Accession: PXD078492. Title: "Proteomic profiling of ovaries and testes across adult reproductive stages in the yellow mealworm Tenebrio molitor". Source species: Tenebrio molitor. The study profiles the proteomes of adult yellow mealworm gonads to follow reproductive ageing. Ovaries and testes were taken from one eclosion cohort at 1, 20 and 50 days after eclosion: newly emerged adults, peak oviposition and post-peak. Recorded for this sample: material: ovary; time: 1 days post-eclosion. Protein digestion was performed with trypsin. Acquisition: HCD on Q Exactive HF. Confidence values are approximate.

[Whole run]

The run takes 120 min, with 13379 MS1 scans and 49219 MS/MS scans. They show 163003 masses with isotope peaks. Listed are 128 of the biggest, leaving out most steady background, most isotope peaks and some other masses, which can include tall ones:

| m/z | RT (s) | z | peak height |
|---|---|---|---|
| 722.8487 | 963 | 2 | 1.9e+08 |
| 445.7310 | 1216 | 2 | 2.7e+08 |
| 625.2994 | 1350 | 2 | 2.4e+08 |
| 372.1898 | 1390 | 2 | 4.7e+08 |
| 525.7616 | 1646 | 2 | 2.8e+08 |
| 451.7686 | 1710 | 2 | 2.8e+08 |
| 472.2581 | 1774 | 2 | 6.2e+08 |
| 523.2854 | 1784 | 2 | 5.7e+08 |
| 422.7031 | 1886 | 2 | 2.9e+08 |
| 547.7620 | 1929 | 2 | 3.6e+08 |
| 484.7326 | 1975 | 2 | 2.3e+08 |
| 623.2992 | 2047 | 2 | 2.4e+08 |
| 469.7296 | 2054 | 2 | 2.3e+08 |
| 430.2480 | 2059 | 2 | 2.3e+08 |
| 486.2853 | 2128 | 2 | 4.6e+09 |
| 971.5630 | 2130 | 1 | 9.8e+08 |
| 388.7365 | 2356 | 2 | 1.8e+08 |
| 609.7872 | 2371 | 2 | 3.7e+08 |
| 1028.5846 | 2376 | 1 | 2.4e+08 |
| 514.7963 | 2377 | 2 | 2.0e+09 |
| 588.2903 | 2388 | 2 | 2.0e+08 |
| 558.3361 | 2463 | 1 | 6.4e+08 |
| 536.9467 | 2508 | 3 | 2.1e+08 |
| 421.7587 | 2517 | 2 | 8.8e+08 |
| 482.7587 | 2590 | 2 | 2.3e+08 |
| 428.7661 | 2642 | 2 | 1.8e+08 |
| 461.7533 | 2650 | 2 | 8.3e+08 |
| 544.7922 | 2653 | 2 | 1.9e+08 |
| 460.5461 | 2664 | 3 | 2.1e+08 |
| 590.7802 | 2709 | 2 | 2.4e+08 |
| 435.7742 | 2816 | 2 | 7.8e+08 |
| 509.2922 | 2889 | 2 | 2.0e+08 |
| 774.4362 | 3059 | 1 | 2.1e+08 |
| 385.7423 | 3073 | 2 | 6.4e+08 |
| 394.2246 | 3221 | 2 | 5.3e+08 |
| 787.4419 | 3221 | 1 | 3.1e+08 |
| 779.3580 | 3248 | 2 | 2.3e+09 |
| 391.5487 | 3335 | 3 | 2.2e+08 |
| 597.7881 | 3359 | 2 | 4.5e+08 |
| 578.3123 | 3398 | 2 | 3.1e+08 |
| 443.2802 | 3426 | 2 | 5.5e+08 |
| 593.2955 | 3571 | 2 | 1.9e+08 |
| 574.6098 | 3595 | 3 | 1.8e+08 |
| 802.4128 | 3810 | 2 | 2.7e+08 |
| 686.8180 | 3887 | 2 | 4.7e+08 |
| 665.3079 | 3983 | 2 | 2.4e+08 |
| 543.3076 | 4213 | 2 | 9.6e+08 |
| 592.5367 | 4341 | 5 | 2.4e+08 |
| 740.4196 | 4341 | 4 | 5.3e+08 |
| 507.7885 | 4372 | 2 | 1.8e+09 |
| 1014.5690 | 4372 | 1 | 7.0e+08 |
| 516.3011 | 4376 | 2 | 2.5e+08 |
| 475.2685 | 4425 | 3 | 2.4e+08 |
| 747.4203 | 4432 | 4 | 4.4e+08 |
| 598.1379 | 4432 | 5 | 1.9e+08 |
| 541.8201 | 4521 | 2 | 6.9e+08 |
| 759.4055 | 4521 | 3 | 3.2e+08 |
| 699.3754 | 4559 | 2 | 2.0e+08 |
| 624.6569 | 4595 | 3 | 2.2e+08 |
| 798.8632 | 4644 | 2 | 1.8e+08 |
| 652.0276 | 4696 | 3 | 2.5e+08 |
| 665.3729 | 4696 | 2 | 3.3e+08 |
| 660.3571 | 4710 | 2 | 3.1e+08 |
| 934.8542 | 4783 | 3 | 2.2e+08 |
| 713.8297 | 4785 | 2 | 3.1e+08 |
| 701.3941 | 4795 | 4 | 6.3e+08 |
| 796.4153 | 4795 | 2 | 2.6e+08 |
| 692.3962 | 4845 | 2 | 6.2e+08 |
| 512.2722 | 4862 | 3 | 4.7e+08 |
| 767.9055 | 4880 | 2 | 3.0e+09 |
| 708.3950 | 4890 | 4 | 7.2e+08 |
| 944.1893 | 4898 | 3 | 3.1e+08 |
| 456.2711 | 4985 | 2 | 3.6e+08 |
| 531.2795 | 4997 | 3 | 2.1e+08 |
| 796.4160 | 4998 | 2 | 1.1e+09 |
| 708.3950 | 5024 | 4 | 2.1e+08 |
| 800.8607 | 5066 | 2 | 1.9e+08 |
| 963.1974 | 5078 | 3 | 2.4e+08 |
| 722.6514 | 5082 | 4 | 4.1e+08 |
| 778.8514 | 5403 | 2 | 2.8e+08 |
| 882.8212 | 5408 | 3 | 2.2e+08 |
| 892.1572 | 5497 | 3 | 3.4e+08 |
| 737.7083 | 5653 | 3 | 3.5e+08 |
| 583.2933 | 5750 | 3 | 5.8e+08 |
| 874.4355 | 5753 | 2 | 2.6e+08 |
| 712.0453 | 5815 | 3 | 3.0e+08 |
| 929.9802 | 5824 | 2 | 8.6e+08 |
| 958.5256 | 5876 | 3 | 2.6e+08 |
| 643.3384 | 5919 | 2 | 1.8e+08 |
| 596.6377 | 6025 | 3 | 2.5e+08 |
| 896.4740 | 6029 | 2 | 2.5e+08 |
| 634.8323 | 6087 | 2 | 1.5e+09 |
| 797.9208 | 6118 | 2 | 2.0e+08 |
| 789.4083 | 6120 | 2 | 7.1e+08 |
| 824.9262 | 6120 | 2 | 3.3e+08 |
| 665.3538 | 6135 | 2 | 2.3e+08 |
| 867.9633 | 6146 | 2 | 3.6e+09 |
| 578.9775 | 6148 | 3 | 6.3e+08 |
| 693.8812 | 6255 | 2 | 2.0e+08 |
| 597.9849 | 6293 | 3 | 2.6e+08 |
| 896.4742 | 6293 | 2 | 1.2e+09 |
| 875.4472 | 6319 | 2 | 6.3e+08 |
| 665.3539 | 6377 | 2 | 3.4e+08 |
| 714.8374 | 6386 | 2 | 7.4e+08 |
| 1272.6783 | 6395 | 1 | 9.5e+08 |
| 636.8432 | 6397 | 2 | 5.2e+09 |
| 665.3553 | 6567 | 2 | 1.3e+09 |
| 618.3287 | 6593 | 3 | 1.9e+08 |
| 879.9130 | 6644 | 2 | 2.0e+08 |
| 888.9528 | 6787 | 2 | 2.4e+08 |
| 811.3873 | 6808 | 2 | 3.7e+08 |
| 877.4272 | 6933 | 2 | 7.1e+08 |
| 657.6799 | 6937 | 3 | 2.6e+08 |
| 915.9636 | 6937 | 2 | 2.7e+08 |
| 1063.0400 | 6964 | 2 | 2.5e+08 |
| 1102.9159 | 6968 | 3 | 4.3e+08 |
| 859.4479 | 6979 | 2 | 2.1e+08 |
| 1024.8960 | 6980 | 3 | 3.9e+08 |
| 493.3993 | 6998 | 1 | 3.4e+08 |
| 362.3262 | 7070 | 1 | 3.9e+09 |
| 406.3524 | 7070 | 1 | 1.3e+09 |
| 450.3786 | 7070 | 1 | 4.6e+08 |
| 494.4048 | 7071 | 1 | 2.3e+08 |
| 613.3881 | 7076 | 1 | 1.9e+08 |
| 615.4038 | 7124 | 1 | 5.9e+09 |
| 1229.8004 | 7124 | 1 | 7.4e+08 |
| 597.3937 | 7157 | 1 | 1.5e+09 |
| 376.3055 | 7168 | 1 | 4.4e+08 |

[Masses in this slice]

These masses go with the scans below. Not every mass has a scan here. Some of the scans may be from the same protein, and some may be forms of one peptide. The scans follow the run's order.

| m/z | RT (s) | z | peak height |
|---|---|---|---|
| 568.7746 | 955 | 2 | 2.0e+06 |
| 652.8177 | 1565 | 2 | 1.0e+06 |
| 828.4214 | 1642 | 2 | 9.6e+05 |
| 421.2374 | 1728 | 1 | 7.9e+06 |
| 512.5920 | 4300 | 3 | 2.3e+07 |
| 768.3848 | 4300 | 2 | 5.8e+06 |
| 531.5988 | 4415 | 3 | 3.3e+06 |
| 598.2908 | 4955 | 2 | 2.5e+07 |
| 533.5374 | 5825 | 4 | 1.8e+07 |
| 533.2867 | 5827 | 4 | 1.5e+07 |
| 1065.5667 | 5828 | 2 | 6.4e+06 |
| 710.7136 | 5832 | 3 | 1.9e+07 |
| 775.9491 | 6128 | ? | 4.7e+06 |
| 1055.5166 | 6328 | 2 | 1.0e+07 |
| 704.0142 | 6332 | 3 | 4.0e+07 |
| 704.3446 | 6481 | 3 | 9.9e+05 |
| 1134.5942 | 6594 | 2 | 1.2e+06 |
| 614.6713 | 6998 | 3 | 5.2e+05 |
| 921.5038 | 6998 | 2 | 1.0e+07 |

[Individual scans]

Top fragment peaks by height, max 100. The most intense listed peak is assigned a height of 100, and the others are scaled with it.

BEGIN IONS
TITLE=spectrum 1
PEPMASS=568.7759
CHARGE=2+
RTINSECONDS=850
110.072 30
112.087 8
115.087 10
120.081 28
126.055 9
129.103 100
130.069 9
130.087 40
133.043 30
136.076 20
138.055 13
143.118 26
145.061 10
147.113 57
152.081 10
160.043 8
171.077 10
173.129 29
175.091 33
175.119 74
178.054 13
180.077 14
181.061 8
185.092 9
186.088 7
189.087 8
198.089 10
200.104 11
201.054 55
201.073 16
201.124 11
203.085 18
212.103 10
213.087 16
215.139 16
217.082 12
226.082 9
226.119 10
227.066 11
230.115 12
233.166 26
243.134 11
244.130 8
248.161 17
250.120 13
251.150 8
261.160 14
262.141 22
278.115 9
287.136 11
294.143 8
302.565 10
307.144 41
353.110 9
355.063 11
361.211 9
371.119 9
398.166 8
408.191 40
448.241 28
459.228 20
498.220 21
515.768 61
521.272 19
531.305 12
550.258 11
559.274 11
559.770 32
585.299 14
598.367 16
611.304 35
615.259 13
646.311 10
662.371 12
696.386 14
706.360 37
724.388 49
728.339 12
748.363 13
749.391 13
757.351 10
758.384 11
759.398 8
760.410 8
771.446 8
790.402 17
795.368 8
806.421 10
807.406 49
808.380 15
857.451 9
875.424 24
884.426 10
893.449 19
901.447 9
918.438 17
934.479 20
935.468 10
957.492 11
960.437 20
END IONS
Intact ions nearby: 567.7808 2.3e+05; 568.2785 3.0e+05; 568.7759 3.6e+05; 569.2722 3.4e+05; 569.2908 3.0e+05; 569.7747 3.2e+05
Top candidate: QDSGSTISVDK - high, 99%
Assigned peaks:
- y1, 147.113
- y2, 262.141
- y3, 361.211
- y4, 448.241
- y6, 662.371
- y7, 749.391
- y8, 806.421
- y9, 893.449
- b9, 875.424
- y1-H2O, 129.103
- y1-NH3, 130.087
- y2-H2O, 244.130
- b2-H2O, 226.082
- b2-NH3, 227.066
- b4-NH3, 371.119
- prec-H2O 2+, 559.770

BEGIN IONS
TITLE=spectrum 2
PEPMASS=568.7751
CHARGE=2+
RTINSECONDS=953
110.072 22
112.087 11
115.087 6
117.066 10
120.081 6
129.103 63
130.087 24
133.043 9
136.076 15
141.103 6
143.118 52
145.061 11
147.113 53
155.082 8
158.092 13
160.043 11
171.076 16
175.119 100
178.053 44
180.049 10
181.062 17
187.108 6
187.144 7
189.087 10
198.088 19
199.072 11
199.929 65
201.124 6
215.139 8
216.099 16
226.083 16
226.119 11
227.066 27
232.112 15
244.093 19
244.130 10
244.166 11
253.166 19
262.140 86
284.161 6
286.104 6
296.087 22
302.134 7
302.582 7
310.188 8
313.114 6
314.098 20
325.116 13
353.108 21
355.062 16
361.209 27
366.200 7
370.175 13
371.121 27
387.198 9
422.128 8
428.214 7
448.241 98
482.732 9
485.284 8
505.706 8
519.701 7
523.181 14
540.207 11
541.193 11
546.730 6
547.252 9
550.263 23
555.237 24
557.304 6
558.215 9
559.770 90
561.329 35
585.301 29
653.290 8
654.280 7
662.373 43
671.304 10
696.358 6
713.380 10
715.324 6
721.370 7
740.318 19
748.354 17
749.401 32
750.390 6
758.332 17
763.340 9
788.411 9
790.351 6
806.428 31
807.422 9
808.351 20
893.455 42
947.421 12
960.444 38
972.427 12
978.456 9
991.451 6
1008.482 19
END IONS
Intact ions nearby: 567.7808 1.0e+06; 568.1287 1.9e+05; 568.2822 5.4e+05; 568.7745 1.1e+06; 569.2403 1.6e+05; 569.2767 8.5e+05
Same precursor as scan 1, but 2 min later. Shared peaks include scan 1's y1, y2, y3, y4, y6, y7, y8 and y9.
Top candidate: QDSGSTISVDK - high, 99%
Assigned peaks:
- y1, 147.113
- y2, 262.140
- y3, 361.209
- y4, 448.241
- y5, 561.329
- y6, 662.373
- y7, 749.401
- y8, 806.428
- y9, 893.455
- y10, 1008.482
- b2, 244.093
- y1-H2O, 129.103
- y1-NH3, 130.087
- y2-H2O, 244.130
- y7-H2O 2+, 366.200
- y8-H2O, 788.411
- y10-NH3, 991.451
- b2-H2O, 226.083
- b2-NH3, 227.066
- b3-H2O, 313.114
- b3-NH3, 314.098
- b4-NH3, 371.121
- b6-H2O, 558.215
- b7-H2O, 671.304
- b8-H2O, 758.332
- b10-H2O, 972.427
- a2, 216.099
- prec-H2O 2+, 559.770
- SG-CO internal, 117.066
- SG internal, 145.061
- ST-H2O internal, 171.076
- SV internal, 187.108
- TI-CO internal, 187.144
- ST internal, 189.087
- IS internal, 201.124
- TI internal, 215.139
- SVD internal, 302.134

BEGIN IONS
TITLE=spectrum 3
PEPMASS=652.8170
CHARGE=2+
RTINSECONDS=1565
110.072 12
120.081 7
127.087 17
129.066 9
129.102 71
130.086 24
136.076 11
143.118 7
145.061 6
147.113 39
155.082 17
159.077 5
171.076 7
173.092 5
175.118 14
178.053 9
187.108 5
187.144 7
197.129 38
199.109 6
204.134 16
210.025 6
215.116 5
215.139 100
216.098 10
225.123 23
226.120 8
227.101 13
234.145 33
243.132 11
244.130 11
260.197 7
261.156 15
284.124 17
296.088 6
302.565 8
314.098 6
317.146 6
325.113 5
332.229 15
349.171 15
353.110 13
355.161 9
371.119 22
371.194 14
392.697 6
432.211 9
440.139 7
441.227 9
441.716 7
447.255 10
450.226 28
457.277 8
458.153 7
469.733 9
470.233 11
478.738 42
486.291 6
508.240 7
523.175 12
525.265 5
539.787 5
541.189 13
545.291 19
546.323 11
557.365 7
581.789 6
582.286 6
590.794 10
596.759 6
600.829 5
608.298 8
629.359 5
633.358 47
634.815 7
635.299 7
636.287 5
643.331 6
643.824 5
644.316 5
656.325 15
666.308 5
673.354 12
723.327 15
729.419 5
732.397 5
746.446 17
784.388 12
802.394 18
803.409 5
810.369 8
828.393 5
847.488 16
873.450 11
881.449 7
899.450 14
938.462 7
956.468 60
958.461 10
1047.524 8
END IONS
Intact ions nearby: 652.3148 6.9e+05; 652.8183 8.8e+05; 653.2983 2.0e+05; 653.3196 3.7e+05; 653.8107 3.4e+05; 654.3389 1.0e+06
Top candidate: [-17.0265]-QDSGSTISVDKGK - fairly high, 90%
Assigned peaks:
- y1, 147.113
- y2, 204.134
- y3, 332.229
- y4, 447.255
- y5, 546.323
- y6, 633.358
- y7, 746.446
- y8, 847.488
- y11 2+, 539.787
- b3, 314.098
- b4, 371.119
- b5, 458.153
- y1-H2O, 129.102
- y1-NH3, 130.086
- y2-NH3, 187.108
- y7-NH3, 729.419
- b3-H2O, 296.088
- b4-H2O, 353.110
- b5-H2O, 440.139
- b6-H2O, 541.189

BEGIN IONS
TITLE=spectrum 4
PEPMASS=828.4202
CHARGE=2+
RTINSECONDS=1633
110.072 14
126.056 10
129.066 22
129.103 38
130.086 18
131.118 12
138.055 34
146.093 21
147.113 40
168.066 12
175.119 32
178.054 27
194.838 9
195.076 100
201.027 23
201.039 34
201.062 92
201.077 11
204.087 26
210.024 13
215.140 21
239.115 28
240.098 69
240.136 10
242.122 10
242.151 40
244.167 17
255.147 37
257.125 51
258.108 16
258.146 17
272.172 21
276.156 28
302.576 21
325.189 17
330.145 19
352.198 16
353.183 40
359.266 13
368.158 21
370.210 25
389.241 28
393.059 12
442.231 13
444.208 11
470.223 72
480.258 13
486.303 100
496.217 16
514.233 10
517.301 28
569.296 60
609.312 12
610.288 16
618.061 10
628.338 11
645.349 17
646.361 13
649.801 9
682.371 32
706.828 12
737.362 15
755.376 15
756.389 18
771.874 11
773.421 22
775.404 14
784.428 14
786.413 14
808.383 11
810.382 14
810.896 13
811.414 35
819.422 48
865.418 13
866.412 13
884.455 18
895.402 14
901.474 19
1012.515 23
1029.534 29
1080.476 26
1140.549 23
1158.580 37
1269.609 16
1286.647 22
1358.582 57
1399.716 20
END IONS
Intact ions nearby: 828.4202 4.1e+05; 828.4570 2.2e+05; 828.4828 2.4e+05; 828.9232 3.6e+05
Top candidate: QQLQEQQQQQLEK - high, 99%
Assigned peaks:
- y1, 147.113
- y2, 276.156
- y3, 389.241
- y4, 517.301
- y5, 645.349
- y6, 773.421
- y7, 901.474
- y8, 1029.534
- y9, 1158.580
- y10, 1286.647
- y11, 1399.716
- b2, 257.125
- b3, 370.210
- b6, 755.376
- y1-H2O, 129.103
- y1-NH3, 130.086
- y2-H2O, 258.146
- y5-NH3, 628.338
- y6-NH3, 756.389
- y7-NH3, 884.455
- y7-H2O 2+, 442.231
- y8-NH3, 1012.515
- y9-H2O, 1140.549
- y10-NH3, 1269.609
- b2-H2O, 239.115
- b2-NH3, 240.098
- b3-H2O, 352.198
- b3-NH3, 353.183
- b4-H2O, 480.258
- b5-NH3, 610.288
- b6-H2O, 737.362
- b7-H2O, 865.418
- b7-NH3, 866.412
- prec-H2O 2+, 819.422

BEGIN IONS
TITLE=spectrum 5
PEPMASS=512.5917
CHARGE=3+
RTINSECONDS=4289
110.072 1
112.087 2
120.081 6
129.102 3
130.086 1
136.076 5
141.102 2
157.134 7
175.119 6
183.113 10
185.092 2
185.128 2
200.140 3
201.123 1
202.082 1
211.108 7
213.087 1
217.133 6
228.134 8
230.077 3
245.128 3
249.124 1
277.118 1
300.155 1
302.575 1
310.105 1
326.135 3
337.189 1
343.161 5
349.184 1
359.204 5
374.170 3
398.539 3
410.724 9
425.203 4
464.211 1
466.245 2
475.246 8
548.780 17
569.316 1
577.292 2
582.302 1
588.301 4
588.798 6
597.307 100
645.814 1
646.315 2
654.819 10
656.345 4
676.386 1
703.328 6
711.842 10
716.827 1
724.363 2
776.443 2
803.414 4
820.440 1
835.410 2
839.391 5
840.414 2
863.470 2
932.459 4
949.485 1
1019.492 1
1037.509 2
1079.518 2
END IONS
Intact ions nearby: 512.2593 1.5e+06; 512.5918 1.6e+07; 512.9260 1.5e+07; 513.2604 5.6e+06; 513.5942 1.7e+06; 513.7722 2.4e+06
Top candidate: LNDPFEFSARPSR - high, 99%
Assigned peaks:
- y1, 175.119
- y3, 359.204
- y6 2+, 337.189
- y7, 820.440
- y7 2+, 410.724
- y8, 949.485
- y8 2+, 475.246
- y9 2+, 548.780
- y10 2+, 597.307
- y10 3+, 398.539
- y11 2+, 654.819
- y12 2+, 711.842
- b2, 228.134
- b3, 343.161
- y5-NH3, 569.316
- y6-NH3, 656.345
- y7-NH3, 803.414
- y8-NH3, 932.459
- y8-H2O 2+, 466.245
- y9-NH3, 1079.518
- y10-H2O 2+, 588.301
- y10-NH3 2+, 588.798
- y11-H2O 2+, 645.814
- y12-NH3 2+, 703.328
- b2-NH3, 211.108
- b3-NH3, 326.135
- a2, 200.140
- PS internal, 185.092
- ND-CO internal, 202.082
- DP internal, 213.087
- PF-CO internal, 217.133
- ND internal, 230.077
- PF internal, 245.128
- FE-CO internal, 249.124
- FE internal, 277.118
- PFE internal, 374.170
- imm. R-NH3, 112.087
- imm. F, 120.081
- y11-H2O 2+ isotope, 646.315

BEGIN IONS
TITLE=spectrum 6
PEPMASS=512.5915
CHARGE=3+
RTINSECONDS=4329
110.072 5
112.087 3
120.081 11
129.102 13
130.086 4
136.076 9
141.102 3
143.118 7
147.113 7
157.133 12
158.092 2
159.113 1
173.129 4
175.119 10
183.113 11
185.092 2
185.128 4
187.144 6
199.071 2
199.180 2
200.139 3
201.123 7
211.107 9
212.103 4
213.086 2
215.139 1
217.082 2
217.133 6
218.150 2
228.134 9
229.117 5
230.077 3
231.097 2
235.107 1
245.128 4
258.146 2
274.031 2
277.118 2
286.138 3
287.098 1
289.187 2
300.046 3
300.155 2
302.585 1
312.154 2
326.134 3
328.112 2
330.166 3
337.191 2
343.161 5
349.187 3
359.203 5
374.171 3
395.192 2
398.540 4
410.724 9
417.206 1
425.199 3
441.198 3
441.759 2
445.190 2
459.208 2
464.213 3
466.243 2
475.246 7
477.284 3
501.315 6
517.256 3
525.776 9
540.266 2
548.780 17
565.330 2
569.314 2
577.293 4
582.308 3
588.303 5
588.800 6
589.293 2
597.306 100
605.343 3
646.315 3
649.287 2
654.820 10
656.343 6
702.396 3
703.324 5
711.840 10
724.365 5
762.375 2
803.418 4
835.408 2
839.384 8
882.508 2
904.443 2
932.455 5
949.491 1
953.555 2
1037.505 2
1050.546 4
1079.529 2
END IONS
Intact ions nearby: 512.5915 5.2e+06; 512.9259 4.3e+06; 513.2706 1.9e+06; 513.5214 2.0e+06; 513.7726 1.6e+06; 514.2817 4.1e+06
Same precursor as scan 5. The peaks in common include that scan's y7 2+, y8, y8 2+, y9 2+, y10 2+, y10 3+, y11 2+ and y12 2+.
Top candidate: LNDPFEFSARPSR - high, 99%
Assigned peaks:
- y1, 175.119
- y3, 359.203
- y6 2+, 337.191
- y7 2+, 410.724
- y8, 949.491
- y8 2+, 475.246
- y9 2+, 548.780
- y10 2+, 597.306
- y10 3+, 398.540
- y11 2+, 654.820
- y12 2+, 711.840
- b2, 228.134
- b3, 343.161
- y1-NH3, 158.092
- y5-NH3, 569.314
- y6-NH3, 656.343
- y7-NH3, 803.418
- y8-NH3, 932.455
- y8-H2O 2+, 466.243
- y9-NH3, 1079.529
- y9-NH3 2+, 540.266
- y10-H2O 2+, 588.303
- y12-NH3 2+, 703.324
- b2-NH3, 211.107
- b3-NH3, 326.134
- a2, 200.139
- PS internal, 185.092
- DP internal, 213.086
- PF-CO internal, 217.133
- ND internal, 230.077
- FS internal, 235.107
- PF internal, 245.128
- FE internal, 277.118
- PFE internal, 374.171
- imm. R-NH3, 112.087
- imm. F, 120.081
- y10-H2O 2+ isotope, 588.800

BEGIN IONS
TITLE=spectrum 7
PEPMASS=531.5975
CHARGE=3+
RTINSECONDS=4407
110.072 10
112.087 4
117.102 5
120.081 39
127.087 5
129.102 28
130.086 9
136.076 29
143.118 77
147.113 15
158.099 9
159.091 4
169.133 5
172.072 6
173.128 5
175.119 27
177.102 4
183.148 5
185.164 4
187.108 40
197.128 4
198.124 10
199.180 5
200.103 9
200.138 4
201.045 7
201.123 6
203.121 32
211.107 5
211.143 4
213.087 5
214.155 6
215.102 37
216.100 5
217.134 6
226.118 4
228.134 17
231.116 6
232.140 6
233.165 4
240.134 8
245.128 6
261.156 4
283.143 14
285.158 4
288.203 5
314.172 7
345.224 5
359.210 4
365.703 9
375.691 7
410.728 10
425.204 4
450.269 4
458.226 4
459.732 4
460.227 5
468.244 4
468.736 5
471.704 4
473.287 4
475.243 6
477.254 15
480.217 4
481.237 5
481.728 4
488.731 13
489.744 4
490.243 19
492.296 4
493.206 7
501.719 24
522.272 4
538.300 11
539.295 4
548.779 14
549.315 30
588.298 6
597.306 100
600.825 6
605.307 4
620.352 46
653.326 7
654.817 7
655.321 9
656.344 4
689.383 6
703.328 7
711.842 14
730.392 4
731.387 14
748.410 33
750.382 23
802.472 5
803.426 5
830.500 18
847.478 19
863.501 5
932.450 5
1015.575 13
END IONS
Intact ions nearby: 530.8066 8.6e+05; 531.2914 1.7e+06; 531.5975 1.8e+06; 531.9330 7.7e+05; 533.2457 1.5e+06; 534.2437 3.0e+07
Relative to scan 5, the neutral mass is about 57.02 Da heavier. Recurring here: scan 5's y1, y3, y7 2+, y8 2+, y9 2+, y10 2+, y11 2+ and y12 2+. Shifted by that mass: scan 5's b2 to 285.158.
Top candidate: [+57.0215]-LNDPFEFSARPSR - fairly high, 85%; alternatively other - very low, 15%
Assigned peaks:
- y1, 175.119
- y3, 359.210
- y7 2+, 410.728
- y8 2+, 475.243
- y9 2+, 548.779
- y10 2+, 597.306
- y11 2+, 654.817
- y12 2+, 711.842
- b2, 285.158
- y2-NH3, 245.128
- y6-NH3, 656.344
- y7-NH3, 803.426
- y8-NH3, 932.450
- y10-H2O 2+, 588.298
- y12-NH3 2+, 703.328
- b4-NH3, 480.217
- a1, 143.118
- imm. R-NH3, 112.087
- imm. F, 120.081
- y11 2+ isotope, 655.321

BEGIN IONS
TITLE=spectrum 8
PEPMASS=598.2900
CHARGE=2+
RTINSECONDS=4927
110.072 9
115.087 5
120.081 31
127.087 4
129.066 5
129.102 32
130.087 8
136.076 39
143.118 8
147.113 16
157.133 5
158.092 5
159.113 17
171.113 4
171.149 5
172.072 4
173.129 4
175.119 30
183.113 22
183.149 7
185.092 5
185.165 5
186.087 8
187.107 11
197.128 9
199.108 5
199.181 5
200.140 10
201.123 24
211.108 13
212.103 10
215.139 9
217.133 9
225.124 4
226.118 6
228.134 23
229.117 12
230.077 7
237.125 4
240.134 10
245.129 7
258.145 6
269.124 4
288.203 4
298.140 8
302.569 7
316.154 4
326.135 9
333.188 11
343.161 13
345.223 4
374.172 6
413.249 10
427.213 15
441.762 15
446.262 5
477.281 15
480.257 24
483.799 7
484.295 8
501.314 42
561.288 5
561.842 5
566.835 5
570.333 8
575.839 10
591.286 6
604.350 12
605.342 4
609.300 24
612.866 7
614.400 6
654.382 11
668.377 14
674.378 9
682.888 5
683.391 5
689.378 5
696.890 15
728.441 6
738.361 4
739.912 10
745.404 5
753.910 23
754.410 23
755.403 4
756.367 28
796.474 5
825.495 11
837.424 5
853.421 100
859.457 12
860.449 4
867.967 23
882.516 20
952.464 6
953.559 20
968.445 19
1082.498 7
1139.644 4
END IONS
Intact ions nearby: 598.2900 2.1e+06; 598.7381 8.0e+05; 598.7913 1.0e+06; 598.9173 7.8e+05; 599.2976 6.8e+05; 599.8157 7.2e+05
Compared with scan 6, the neutral mass is about 340.19 Da lighter. Shared peaks include scan 6's b2, b3 and y1. Shifted by that mass, divided by the ion's charge: scan 6's y8 to 609.300 (y5 here), y10 2+ to 427.213 (y7 2+ here).
Top candidate: LNDPFEFSAR - high, 99%
Assigned peaks:
- y1, 175.119
- y3, 333.188
- y4, 480.257
- y5, 609.300
- y6, 756.367
- y7, 853.421
- y7 2+, 427.213
- y8, 968.445
- y9, 1082.498
- b2, 228.134
- b3, 343.161
- y1-NH3, 158.092
- y5-H2O, 591.286
- y6-H2O, 738.361
- b2-NH3, 211.108
- b3-NH3, 326.135
- a2, 200.140
- PFE internal, 374.172
- imm. F, 120.081

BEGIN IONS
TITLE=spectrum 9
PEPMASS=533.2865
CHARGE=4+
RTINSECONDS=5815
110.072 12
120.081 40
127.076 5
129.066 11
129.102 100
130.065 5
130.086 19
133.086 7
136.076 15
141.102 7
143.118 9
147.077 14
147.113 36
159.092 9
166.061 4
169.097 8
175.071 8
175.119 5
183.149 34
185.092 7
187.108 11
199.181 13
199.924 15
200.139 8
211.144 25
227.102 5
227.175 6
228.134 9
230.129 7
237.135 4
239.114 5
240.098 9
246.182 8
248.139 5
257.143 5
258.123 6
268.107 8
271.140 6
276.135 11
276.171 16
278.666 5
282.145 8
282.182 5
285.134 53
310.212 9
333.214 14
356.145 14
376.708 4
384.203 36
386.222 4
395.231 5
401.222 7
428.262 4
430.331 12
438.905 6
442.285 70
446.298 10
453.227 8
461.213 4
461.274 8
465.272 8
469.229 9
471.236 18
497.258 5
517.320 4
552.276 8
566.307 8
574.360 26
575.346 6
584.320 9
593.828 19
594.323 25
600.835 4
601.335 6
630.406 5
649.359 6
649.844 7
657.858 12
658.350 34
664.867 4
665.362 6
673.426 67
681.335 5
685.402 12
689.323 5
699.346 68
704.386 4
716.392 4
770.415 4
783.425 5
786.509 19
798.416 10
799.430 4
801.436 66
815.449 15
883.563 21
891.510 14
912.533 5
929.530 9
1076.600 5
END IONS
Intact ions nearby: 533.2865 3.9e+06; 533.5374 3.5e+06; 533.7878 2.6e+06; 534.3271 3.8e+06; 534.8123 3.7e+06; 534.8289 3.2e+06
Top candidate: FHVSLDVQQFKPEEISVK - high, 99%
Assigned peaks:
- y1, 147.113
- y2, 246.182
- y3, 333.214
- y4, 446.298
- y5, 575.346
- y6, 704.386
- y7, 801.436
- y7 2+, 401.222
- y8, 929.530
- y8 2+, 465.272
- y9, 1076.600
- y12 2+, 716.392
- b2, 285.134
- b3, 384.203
- b4, 471.236
- b5, 584.320
- b6, 699.346
- b7, 798.416
- y1-H2O, 129.102
- y1-NH3, 130.086
- y7-H2O, 783.425
- y10-H2O 2+, 593.828
- y10-NH3 2+, 594.323
- y11-H2O 2+, 657.858
- y11-NH3 2+, 658.350
- b4-H2O, 453.227
- b5-H2O, 566.307
- b6-H2O, 681.335
- a2, 257.143
- VS-H2O internal, 169.097
- VS internal, 187.108
- VQ-CO internal, 200.139
- PE internal, 227.102
- VQ internal, 228.134
- HV internal, 237.135
- QF-CO internal, 248.139
- QF internal, 276.135
- FK internal, 276.171
- PEE internal, 356.145
- PEEI internal, 469.229
- imm. H, 110.072
- imm. F, 120.081

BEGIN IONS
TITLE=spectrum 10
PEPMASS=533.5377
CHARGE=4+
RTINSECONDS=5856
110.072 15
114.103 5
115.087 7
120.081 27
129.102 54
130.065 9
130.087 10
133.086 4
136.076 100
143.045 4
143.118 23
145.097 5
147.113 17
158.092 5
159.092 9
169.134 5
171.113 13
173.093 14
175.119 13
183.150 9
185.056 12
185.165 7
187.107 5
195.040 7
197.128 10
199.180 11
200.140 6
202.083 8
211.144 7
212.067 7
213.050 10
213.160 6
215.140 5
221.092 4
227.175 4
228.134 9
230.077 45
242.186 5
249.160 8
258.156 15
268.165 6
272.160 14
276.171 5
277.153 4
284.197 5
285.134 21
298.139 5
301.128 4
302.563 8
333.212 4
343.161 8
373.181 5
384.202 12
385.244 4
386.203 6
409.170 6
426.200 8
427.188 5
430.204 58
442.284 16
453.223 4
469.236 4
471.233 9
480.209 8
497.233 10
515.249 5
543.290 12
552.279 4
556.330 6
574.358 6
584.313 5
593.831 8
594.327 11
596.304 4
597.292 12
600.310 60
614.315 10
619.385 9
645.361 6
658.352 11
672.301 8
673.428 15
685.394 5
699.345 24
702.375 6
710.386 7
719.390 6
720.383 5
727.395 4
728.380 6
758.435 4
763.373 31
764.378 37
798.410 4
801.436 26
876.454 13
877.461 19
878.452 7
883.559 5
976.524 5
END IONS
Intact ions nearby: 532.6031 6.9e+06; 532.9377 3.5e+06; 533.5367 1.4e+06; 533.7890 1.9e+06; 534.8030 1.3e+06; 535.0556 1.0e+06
Top candidate: FHVSLDVQQFKPEEISVK selected as M+1 - high, 99%
Assigned peaks:
- y1, 147.113
- y3, 333.212
- y7, 801.436
- b2, 285.134
- b3, 384.202
- b4, 471.233
- b5, 584.313
- b6, 699.345
- b7, 798.410
- y1-H2O, 129.102
- y1-NH3, 130.087
- y4-NH3 2+, 215.140
- y10-H2O 2+, 593.831
- y10-NH3 2+, 594.327
- y11-NH3 2+, 658.352
- b4-H2O, 453.223
- imm. H, 110.072
- imm. F, 120.081

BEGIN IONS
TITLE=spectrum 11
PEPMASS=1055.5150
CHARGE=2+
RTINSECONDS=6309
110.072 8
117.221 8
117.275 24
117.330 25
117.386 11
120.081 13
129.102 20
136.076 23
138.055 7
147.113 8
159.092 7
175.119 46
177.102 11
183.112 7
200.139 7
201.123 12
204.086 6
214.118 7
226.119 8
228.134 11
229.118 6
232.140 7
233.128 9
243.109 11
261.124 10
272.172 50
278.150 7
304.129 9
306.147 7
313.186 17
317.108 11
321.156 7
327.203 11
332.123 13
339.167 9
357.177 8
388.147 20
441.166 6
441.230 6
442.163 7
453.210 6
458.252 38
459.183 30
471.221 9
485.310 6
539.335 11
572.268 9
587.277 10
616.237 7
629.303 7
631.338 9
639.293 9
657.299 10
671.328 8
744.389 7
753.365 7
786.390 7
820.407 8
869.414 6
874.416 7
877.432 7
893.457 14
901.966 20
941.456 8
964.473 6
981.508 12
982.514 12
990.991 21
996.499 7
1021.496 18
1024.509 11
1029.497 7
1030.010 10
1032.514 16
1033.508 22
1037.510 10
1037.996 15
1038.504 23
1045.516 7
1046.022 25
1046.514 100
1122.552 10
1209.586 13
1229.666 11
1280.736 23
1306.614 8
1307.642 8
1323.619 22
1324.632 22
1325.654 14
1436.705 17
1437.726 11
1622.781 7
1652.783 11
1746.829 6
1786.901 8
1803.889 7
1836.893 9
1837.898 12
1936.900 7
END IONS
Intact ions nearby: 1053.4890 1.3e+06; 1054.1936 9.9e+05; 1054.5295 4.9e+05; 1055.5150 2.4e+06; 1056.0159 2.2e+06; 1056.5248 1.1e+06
Top candidate: EVQNWLNSTGGYFRPWR - high, 99%
Assigned peaks:
- y1, 175.119
- y3, 458.252
- y7, 981.508
- y13 2+, 820.407
- y14 2+, 877.432
- y15 2+, 941.456
- y16 2+, 990.991
- b2, 229.118
- b3, 357.177
- b4, 471.221
- b5, 657.299
- b14, 1652.783
- y5-NH3, 744.389
- y7-NH3, 964.473
- y8-NH3, 1021.496
- y9-NH3, 1122.552
- y10-NH3, 1209.586
- y11-NH3, 1323.619
- y12-NH3, 1436.705
- y13-NH3, 1622.781
- b3-H2O, 339.167
- b4-H2O, 453.210
- b5-H2O, 639.293
- a2, 201.123
- a5, 629.303
- prec-H2O 2+, 1046.514
- imm. F, 120.081
- imm. Y, 136.076
- imm. W, 159.092
- y7 isotope, 982.514
- y11-NH3 isotope, 1324.632

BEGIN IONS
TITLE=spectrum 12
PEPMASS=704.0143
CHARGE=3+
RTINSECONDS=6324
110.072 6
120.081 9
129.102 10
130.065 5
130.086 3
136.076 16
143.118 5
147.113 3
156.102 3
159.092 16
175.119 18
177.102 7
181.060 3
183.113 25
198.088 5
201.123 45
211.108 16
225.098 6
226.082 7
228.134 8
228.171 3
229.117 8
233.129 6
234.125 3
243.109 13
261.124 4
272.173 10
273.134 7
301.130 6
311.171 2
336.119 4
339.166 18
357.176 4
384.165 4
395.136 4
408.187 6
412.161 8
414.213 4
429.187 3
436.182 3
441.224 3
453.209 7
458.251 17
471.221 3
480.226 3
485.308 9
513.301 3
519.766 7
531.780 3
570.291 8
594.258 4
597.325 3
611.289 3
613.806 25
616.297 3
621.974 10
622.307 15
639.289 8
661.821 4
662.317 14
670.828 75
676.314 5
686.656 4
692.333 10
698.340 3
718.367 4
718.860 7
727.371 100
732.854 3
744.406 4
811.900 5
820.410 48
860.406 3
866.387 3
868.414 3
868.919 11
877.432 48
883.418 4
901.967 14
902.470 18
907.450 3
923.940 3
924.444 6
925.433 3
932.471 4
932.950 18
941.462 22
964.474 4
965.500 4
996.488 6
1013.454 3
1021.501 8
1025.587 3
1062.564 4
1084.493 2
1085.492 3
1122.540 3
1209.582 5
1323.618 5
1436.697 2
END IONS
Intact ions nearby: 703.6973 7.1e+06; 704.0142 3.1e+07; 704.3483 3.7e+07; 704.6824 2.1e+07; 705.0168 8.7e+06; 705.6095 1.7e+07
The same neutral mass as scan 11, in a different charge state and at about the same time. The peaks in common include scan 11's b2, b3, b4, y1, y3, y13 2+, y14 2+ and y15 2+.
Top candidate: EVQNWLNSTGGYFRPWR - high, 99%
Assigned peaks:
- y1, 175.119
- y3, 458.251
- y8 2+, 519.766
- y9 2+, 570.291
- y10 2+, 613.806
- y11 2+, 670.828
- y12 2+, 727.371
- y13 2+, 820.410
- y14 2+, 877.432
- y15 2+, 941.462
- b2, 229.117
- b3, 357.176
- b4, 471.221
- y3-NH3, 441.224
- y4-NH3, 597.325
- y6-NH3, 907.450
- y7-NH3, 964.474
- y8-NH3, 1021.501
- y9-NH3, 1122.540
- y10-NH3, 1209.582
- y11-NH3, 1323.618
- y11-H2O 2+, 661.821
- y11-NH3 2+, 662.317
- y12-NH3, 1436.697
- y12-H2O 2+, 718.367
- y12-NH3 2+, 718.860
- y13-NH3 2+, 811.900
- y14-NH3 2+, 868.919
- y15-NH3 2+, 932.950
- b2-H2O, 211.108
- b3-H2O, 339.166
- b4-H2O, 453.209
- b5-H2O, 639.289
- a2, 201.123
- prec-NH3 3+, 698.340
- VQ internal, 228.134
- QN internal, 243.109
- NW-CO internal, 273.134
- NW internal, 301.130
- NWL internal, 414.213
- QNW internal, 429.187
- imm. F, 120.081
- imm. Y, 136.076
- imm. W, 159.092

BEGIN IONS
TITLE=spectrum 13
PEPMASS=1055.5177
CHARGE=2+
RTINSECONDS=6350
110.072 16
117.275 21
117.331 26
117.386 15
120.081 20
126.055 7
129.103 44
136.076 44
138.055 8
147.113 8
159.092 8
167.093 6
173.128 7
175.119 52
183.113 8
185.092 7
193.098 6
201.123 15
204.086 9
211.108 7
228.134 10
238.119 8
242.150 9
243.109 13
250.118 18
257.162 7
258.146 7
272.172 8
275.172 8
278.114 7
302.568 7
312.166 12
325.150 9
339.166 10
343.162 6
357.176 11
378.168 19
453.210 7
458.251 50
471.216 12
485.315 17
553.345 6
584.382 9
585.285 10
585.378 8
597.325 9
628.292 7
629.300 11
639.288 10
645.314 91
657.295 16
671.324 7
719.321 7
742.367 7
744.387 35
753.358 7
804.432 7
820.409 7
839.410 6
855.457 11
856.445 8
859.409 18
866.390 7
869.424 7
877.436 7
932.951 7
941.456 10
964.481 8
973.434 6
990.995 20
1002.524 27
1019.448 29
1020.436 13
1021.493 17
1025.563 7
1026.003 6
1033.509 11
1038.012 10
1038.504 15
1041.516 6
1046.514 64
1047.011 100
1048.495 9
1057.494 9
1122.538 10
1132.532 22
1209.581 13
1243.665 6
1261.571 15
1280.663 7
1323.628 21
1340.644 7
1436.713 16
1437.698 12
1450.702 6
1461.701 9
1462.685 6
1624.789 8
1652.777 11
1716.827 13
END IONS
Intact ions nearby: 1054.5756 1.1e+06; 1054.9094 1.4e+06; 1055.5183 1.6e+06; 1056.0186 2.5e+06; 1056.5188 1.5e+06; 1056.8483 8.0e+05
Same neutral mass as scan 12, at another charge and at about the same time. The peaks in common include that scan's b3, b4, y1, y3, y13 2+, y14 2+ and y15 2+.
Top candidate: EVQNWLNSTGGYFRPWR - high, 99%
Assigned peaks:
- y1, 175.119
- y3, 458.251
- y11, 1340.644
- y13 2+, 820.409
- y14 2+, 877.436
- y15 2+, 941.456
- y16 2+, 990.995
- b3, 357.176
- b4, 471.216
- b5, 657.295
- b14, 1652.777
- y4-NH3, 597.325
- y5-NH3, 744.387
- y7-NH3, 964.481
- y8-NH3, 1021.493
- y9-NH3, 1122.538
- y10-NH3, 1209.581
- y11-NH3, 1323.628
- y12-NH3, 1436.713
- y15-NH3 2+, 932.951
- b2-H2O, 211.108
- b3-H2O, 339.166
- b4-H2O, 453.210
- b5-H2O, 639.288
- b6-NH3, 753.358
- a2, 201.123
- a5, 629.300
- a14, 1624.789
- prec-H2O 2+, 1046.514
- prec-NH3 2+, 1047.011
- VQ internal, 228.134
- QN internal, 243.109
- GGY internal, 278.114
- imm. F, 120.081
- imm. Y, 136.076
- imm. W, 159.092

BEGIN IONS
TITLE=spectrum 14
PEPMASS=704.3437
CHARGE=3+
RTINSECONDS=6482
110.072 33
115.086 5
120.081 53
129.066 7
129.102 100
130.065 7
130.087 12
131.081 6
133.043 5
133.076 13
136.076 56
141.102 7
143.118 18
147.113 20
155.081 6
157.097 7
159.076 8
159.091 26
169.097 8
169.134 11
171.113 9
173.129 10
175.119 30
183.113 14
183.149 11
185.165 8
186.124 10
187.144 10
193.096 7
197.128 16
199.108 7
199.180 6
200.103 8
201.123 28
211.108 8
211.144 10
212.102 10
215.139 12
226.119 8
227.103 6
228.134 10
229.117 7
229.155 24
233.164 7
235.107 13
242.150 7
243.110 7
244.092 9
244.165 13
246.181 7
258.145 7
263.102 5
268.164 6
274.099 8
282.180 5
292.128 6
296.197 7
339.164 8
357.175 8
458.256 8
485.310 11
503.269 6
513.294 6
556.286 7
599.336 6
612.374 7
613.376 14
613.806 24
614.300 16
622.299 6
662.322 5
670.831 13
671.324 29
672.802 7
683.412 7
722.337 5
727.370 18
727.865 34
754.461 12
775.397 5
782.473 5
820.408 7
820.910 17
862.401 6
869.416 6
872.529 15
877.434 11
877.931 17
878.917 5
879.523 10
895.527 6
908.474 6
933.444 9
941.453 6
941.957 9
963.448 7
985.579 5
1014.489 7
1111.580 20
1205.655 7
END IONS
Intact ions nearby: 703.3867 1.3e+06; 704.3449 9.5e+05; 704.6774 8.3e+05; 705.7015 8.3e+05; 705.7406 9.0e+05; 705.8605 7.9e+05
Relative to scan 12, the neutral mass is about 0.99 Da heavier. The peaks in common include that scan's b2, b3, y1, y3 and y10 2+. Shifted by that mass, divided by the ion's charge: scan 12's y11 2+ to 671.324, y12 2+ to 727.865, y13 2+ to 820.910, y14 2+ to 877.931, y15 2+ to 941.957.
Top candidate: EVQNWLN[+0.9840]STGGYFRPWR - medium, 75%; alternatively EVQN[+0.9840]WLNSTGGYFRPWR - very low, 10%; alternatively other - very low, 15%
The doubt is over which residue is modified.
Assigned peaks for the first candidate:
- y1, 175.119
- y3, 458.256
- y10 2+, 613.806
- y11 2+, 671.324
- y12 2+, 727.865
- y13 2+, 820.910
- y14 2+, 877.931
- y15 2+, 941.957
- b2, 229.117
- b3, 357.175
- y11-H2O 2+, 662.322
- y14-NH3 2+, 869.416
- y15-NH3 2+, 933.444
- b2-H2O, 211.108
- b3-H2O, 339.164
- a2, 201.123
- imm. F, 120.081
- imm. Y, 136.076
- imm. W, 159.091

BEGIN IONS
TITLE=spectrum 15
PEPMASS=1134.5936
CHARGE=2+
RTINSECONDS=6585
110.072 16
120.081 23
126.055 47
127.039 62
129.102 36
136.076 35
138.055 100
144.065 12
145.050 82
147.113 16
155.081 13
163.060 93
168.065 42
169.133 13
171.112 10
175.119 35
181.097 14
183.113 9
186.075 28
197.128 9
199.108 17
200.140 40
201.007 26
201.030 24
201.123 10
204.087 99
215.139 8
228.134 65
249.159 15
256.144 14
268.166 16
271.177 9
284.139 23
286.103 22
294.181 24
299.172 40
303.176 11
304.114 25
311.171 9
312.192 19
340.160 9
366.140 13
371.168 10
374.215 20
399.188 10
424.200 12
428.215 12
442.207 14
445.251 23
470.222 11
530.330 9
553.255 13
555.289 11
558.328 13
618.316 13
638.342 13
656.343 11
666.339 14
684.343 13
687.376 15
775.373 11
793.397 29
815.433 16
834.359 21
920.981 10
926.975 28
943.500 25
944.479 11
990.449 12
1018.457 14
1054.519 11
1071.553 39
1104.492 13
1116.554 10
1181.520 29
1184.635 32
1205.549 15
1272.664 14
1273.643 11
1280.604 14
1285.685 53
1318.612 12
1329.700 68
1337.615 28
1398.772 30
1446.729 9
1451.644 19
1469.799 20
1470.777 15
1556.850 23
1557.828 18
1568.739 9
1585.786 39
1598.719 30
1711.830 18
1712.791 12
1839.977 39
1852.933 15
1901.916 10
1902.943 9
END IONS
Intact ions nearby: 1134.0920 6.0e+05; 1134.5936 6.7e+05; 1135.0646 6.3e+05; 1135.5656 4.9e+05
Top candidate: NLAEPWSALTLQQQELAAQR selected as M+1 - high, 99%
Assigned peaks:
- y1, 175.119
- y2, 303.176
- y3, 374.215
- y4, 445.251
- y5, 558.328
- y6, 687.376
- y7, 815.433
- y8, 943.500
- y9, 1071.553
- y10, 1184.635
- y11, 1285.685
- y12, 1398.772
- y13, 1469.799
- y14, 1556.850
- y16, 1839.977
- b2, 228.134
- b3, 299.172
- b4, 428.215
- y9-NH3, 1054.519
- a2, 200.140
- a3, 271.177
- PWS internal, 371.168
- PWSA internal, 442.207
- PWSAL internal, 555.289
- PWSALT internal, 656.343

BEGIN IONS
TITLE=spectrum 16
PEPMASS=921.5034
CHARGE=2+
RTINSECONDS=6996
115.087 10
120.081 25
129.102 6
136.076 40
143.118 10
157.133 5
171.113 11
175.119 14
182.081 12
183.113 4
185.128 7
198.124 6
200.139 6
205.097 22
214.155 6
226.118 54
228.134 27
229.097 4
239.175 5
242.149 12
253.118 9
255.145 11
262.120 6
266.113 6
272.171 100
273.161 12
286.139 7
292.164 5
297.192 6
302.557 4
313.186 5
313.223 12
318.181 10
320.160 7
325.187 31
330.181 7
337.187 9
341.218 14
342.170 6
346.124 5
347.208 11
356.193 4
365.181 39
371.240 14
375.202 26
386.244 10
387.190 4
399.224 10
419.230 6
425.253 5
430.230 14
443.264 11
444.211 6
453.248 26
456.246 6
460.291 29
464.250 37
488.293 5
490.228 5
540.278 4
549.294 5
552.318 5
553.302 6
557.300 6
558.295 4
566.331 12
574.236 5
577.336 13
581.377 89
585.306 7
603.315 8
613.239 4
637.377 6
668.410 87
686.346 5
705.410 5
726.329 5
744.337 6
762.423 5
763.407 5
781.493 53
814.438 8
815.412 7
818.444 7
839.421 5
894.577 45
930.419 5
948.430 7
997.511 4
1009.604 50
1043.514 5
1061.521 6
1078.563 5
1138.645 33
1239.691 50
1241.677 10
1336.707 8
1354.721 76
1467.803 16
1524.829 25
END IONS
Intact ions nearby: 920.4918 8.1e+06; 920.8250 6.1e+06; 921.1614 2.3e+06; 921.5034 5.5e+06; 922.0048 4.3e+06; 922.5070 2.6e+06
Top candidate: FGLGLDTEDLLSPLVPR - high, 99%
Assigned peaks:
- y1, 175.119
- y2, 272.171
- y3, 371.240
- y5, 581.377
- y6, 668.410
- y7, 781.493
- y8, 894.577
- y9, 1009.604
- y10, 1138.645
- y11, 1239.691
- y12, 1354.721
- y13, 1467.803
- y14, 1524.829
- b2, 205.097
- b3, 318.181
- b4, 375.202
- b6, 603.315
- b9, 948.430
- b10, 1061.521
- y2-NH3, 255.145
- y12-H2O, 1336.707
- b6-H2O, 585.306
- b7-H2O, 686.346
- b9-H2O, 930.419
- a4, 347.208
- GL-CO internal, 143.118
- GL internal, 171.113
- GLG internal, 228.134
- GLD internal, 286.139
- GLGL internal, 341.218
- DTE internal, 346.124
- GLDT internal, 387.190
- LGLD internal, 399.224
- imm. F, 120.081

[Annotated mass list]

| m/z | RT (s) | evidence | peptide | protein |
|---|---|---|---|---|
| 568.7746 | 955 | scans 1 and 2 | QDSGSTISVDK | Uncharacterized protein (A0A8J6HFV5) |
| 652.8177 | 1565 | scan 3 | [-17.0265]-QDSGSTISVDKGK | Uncharacterized protein (A0A8J6HFV5) |
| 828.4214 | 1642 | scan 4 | QQLQEQQQQQLEK | Uncharacterized protein (A0A8J6HFV5) |
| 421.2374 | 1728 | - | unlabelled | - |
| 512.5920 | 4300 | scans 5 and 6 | LNDPFEFSARPSR | Uncharacterized protein (A0A8J6HFV5) |
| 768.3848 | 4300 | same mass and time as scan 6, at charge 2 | LNDPFEFSARPSR | Uncharacterized protein (A0A8J6HFV5) |
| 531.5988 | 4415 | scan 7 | [+57.0215]-LNDPFEFSARPSR | Uncharacterized protein (A0A8J6HFV5) |
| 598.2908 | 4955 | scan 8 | LNDPFEFSAR | Uncharacterized protein (A0A8J6HFV5) |
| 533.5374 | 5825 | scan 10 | FHVSLDVQQFKPEEISVK selected as M+1 | Uncharacterized protein (A0A8J6HFV5) |
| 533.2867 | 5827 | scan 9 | FHVSLDVQQFKPEEISVK | Uncharacterized protein (A0A8J6HFV5) |
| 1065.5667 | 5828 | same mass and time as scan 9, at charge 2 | FHVSLDVQQFKPEEISVK | Uncharacterized protein (A0A8J6HFV5) |
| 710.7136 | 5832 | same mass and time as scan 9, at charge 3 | FHVSLDVQQFKPEEISVK | Uncharacterized protein (A0A8J6HFV5) |
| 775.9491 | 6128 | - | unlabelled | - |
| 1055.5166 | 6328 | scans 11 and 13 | EVQNWLNSTGGYFRPWR | Uncharacterized protein (A0A8J6HFV5) |
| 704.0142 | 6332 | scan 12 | EVQNWLNSTGGYFRPWR | Uncharacterized protein (A0A8J6HFV5) |
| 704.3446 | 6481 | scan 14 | EVQNWLN[+0.9840]STGGYFRPWR (site uncertain) | Uncharacterized protein (A0A8J6HFV5) |
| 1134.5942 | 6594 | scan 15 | NLAEPWSALTLQQQELAAQR selected as M+1 | Uncharacterized protein (A0A8J6HFV5) |
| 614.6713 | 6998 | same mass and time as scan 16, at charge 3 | FGLGLDTEDLLSPLVPR | Uncharacterized protein (A0A8J6HFV5) |
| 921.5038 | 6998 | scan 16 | FGLGLDTEDLLSPLVPR | Uncharacterized protein (A0A8J6HFV5) |

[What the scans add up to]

- Scans 1, 2, 3, 4, 5, 6, 7, 8, 9, 10, 11, 12, 13, 14, 15 and 16: 9 peptides of Uncharacterized protein (GEV33_004756, A0A8J6HFV5). These scans cover residues 527-546, 953-965, 1245-1257, 1263-1296 and 1302-1332 of its 1429 residues.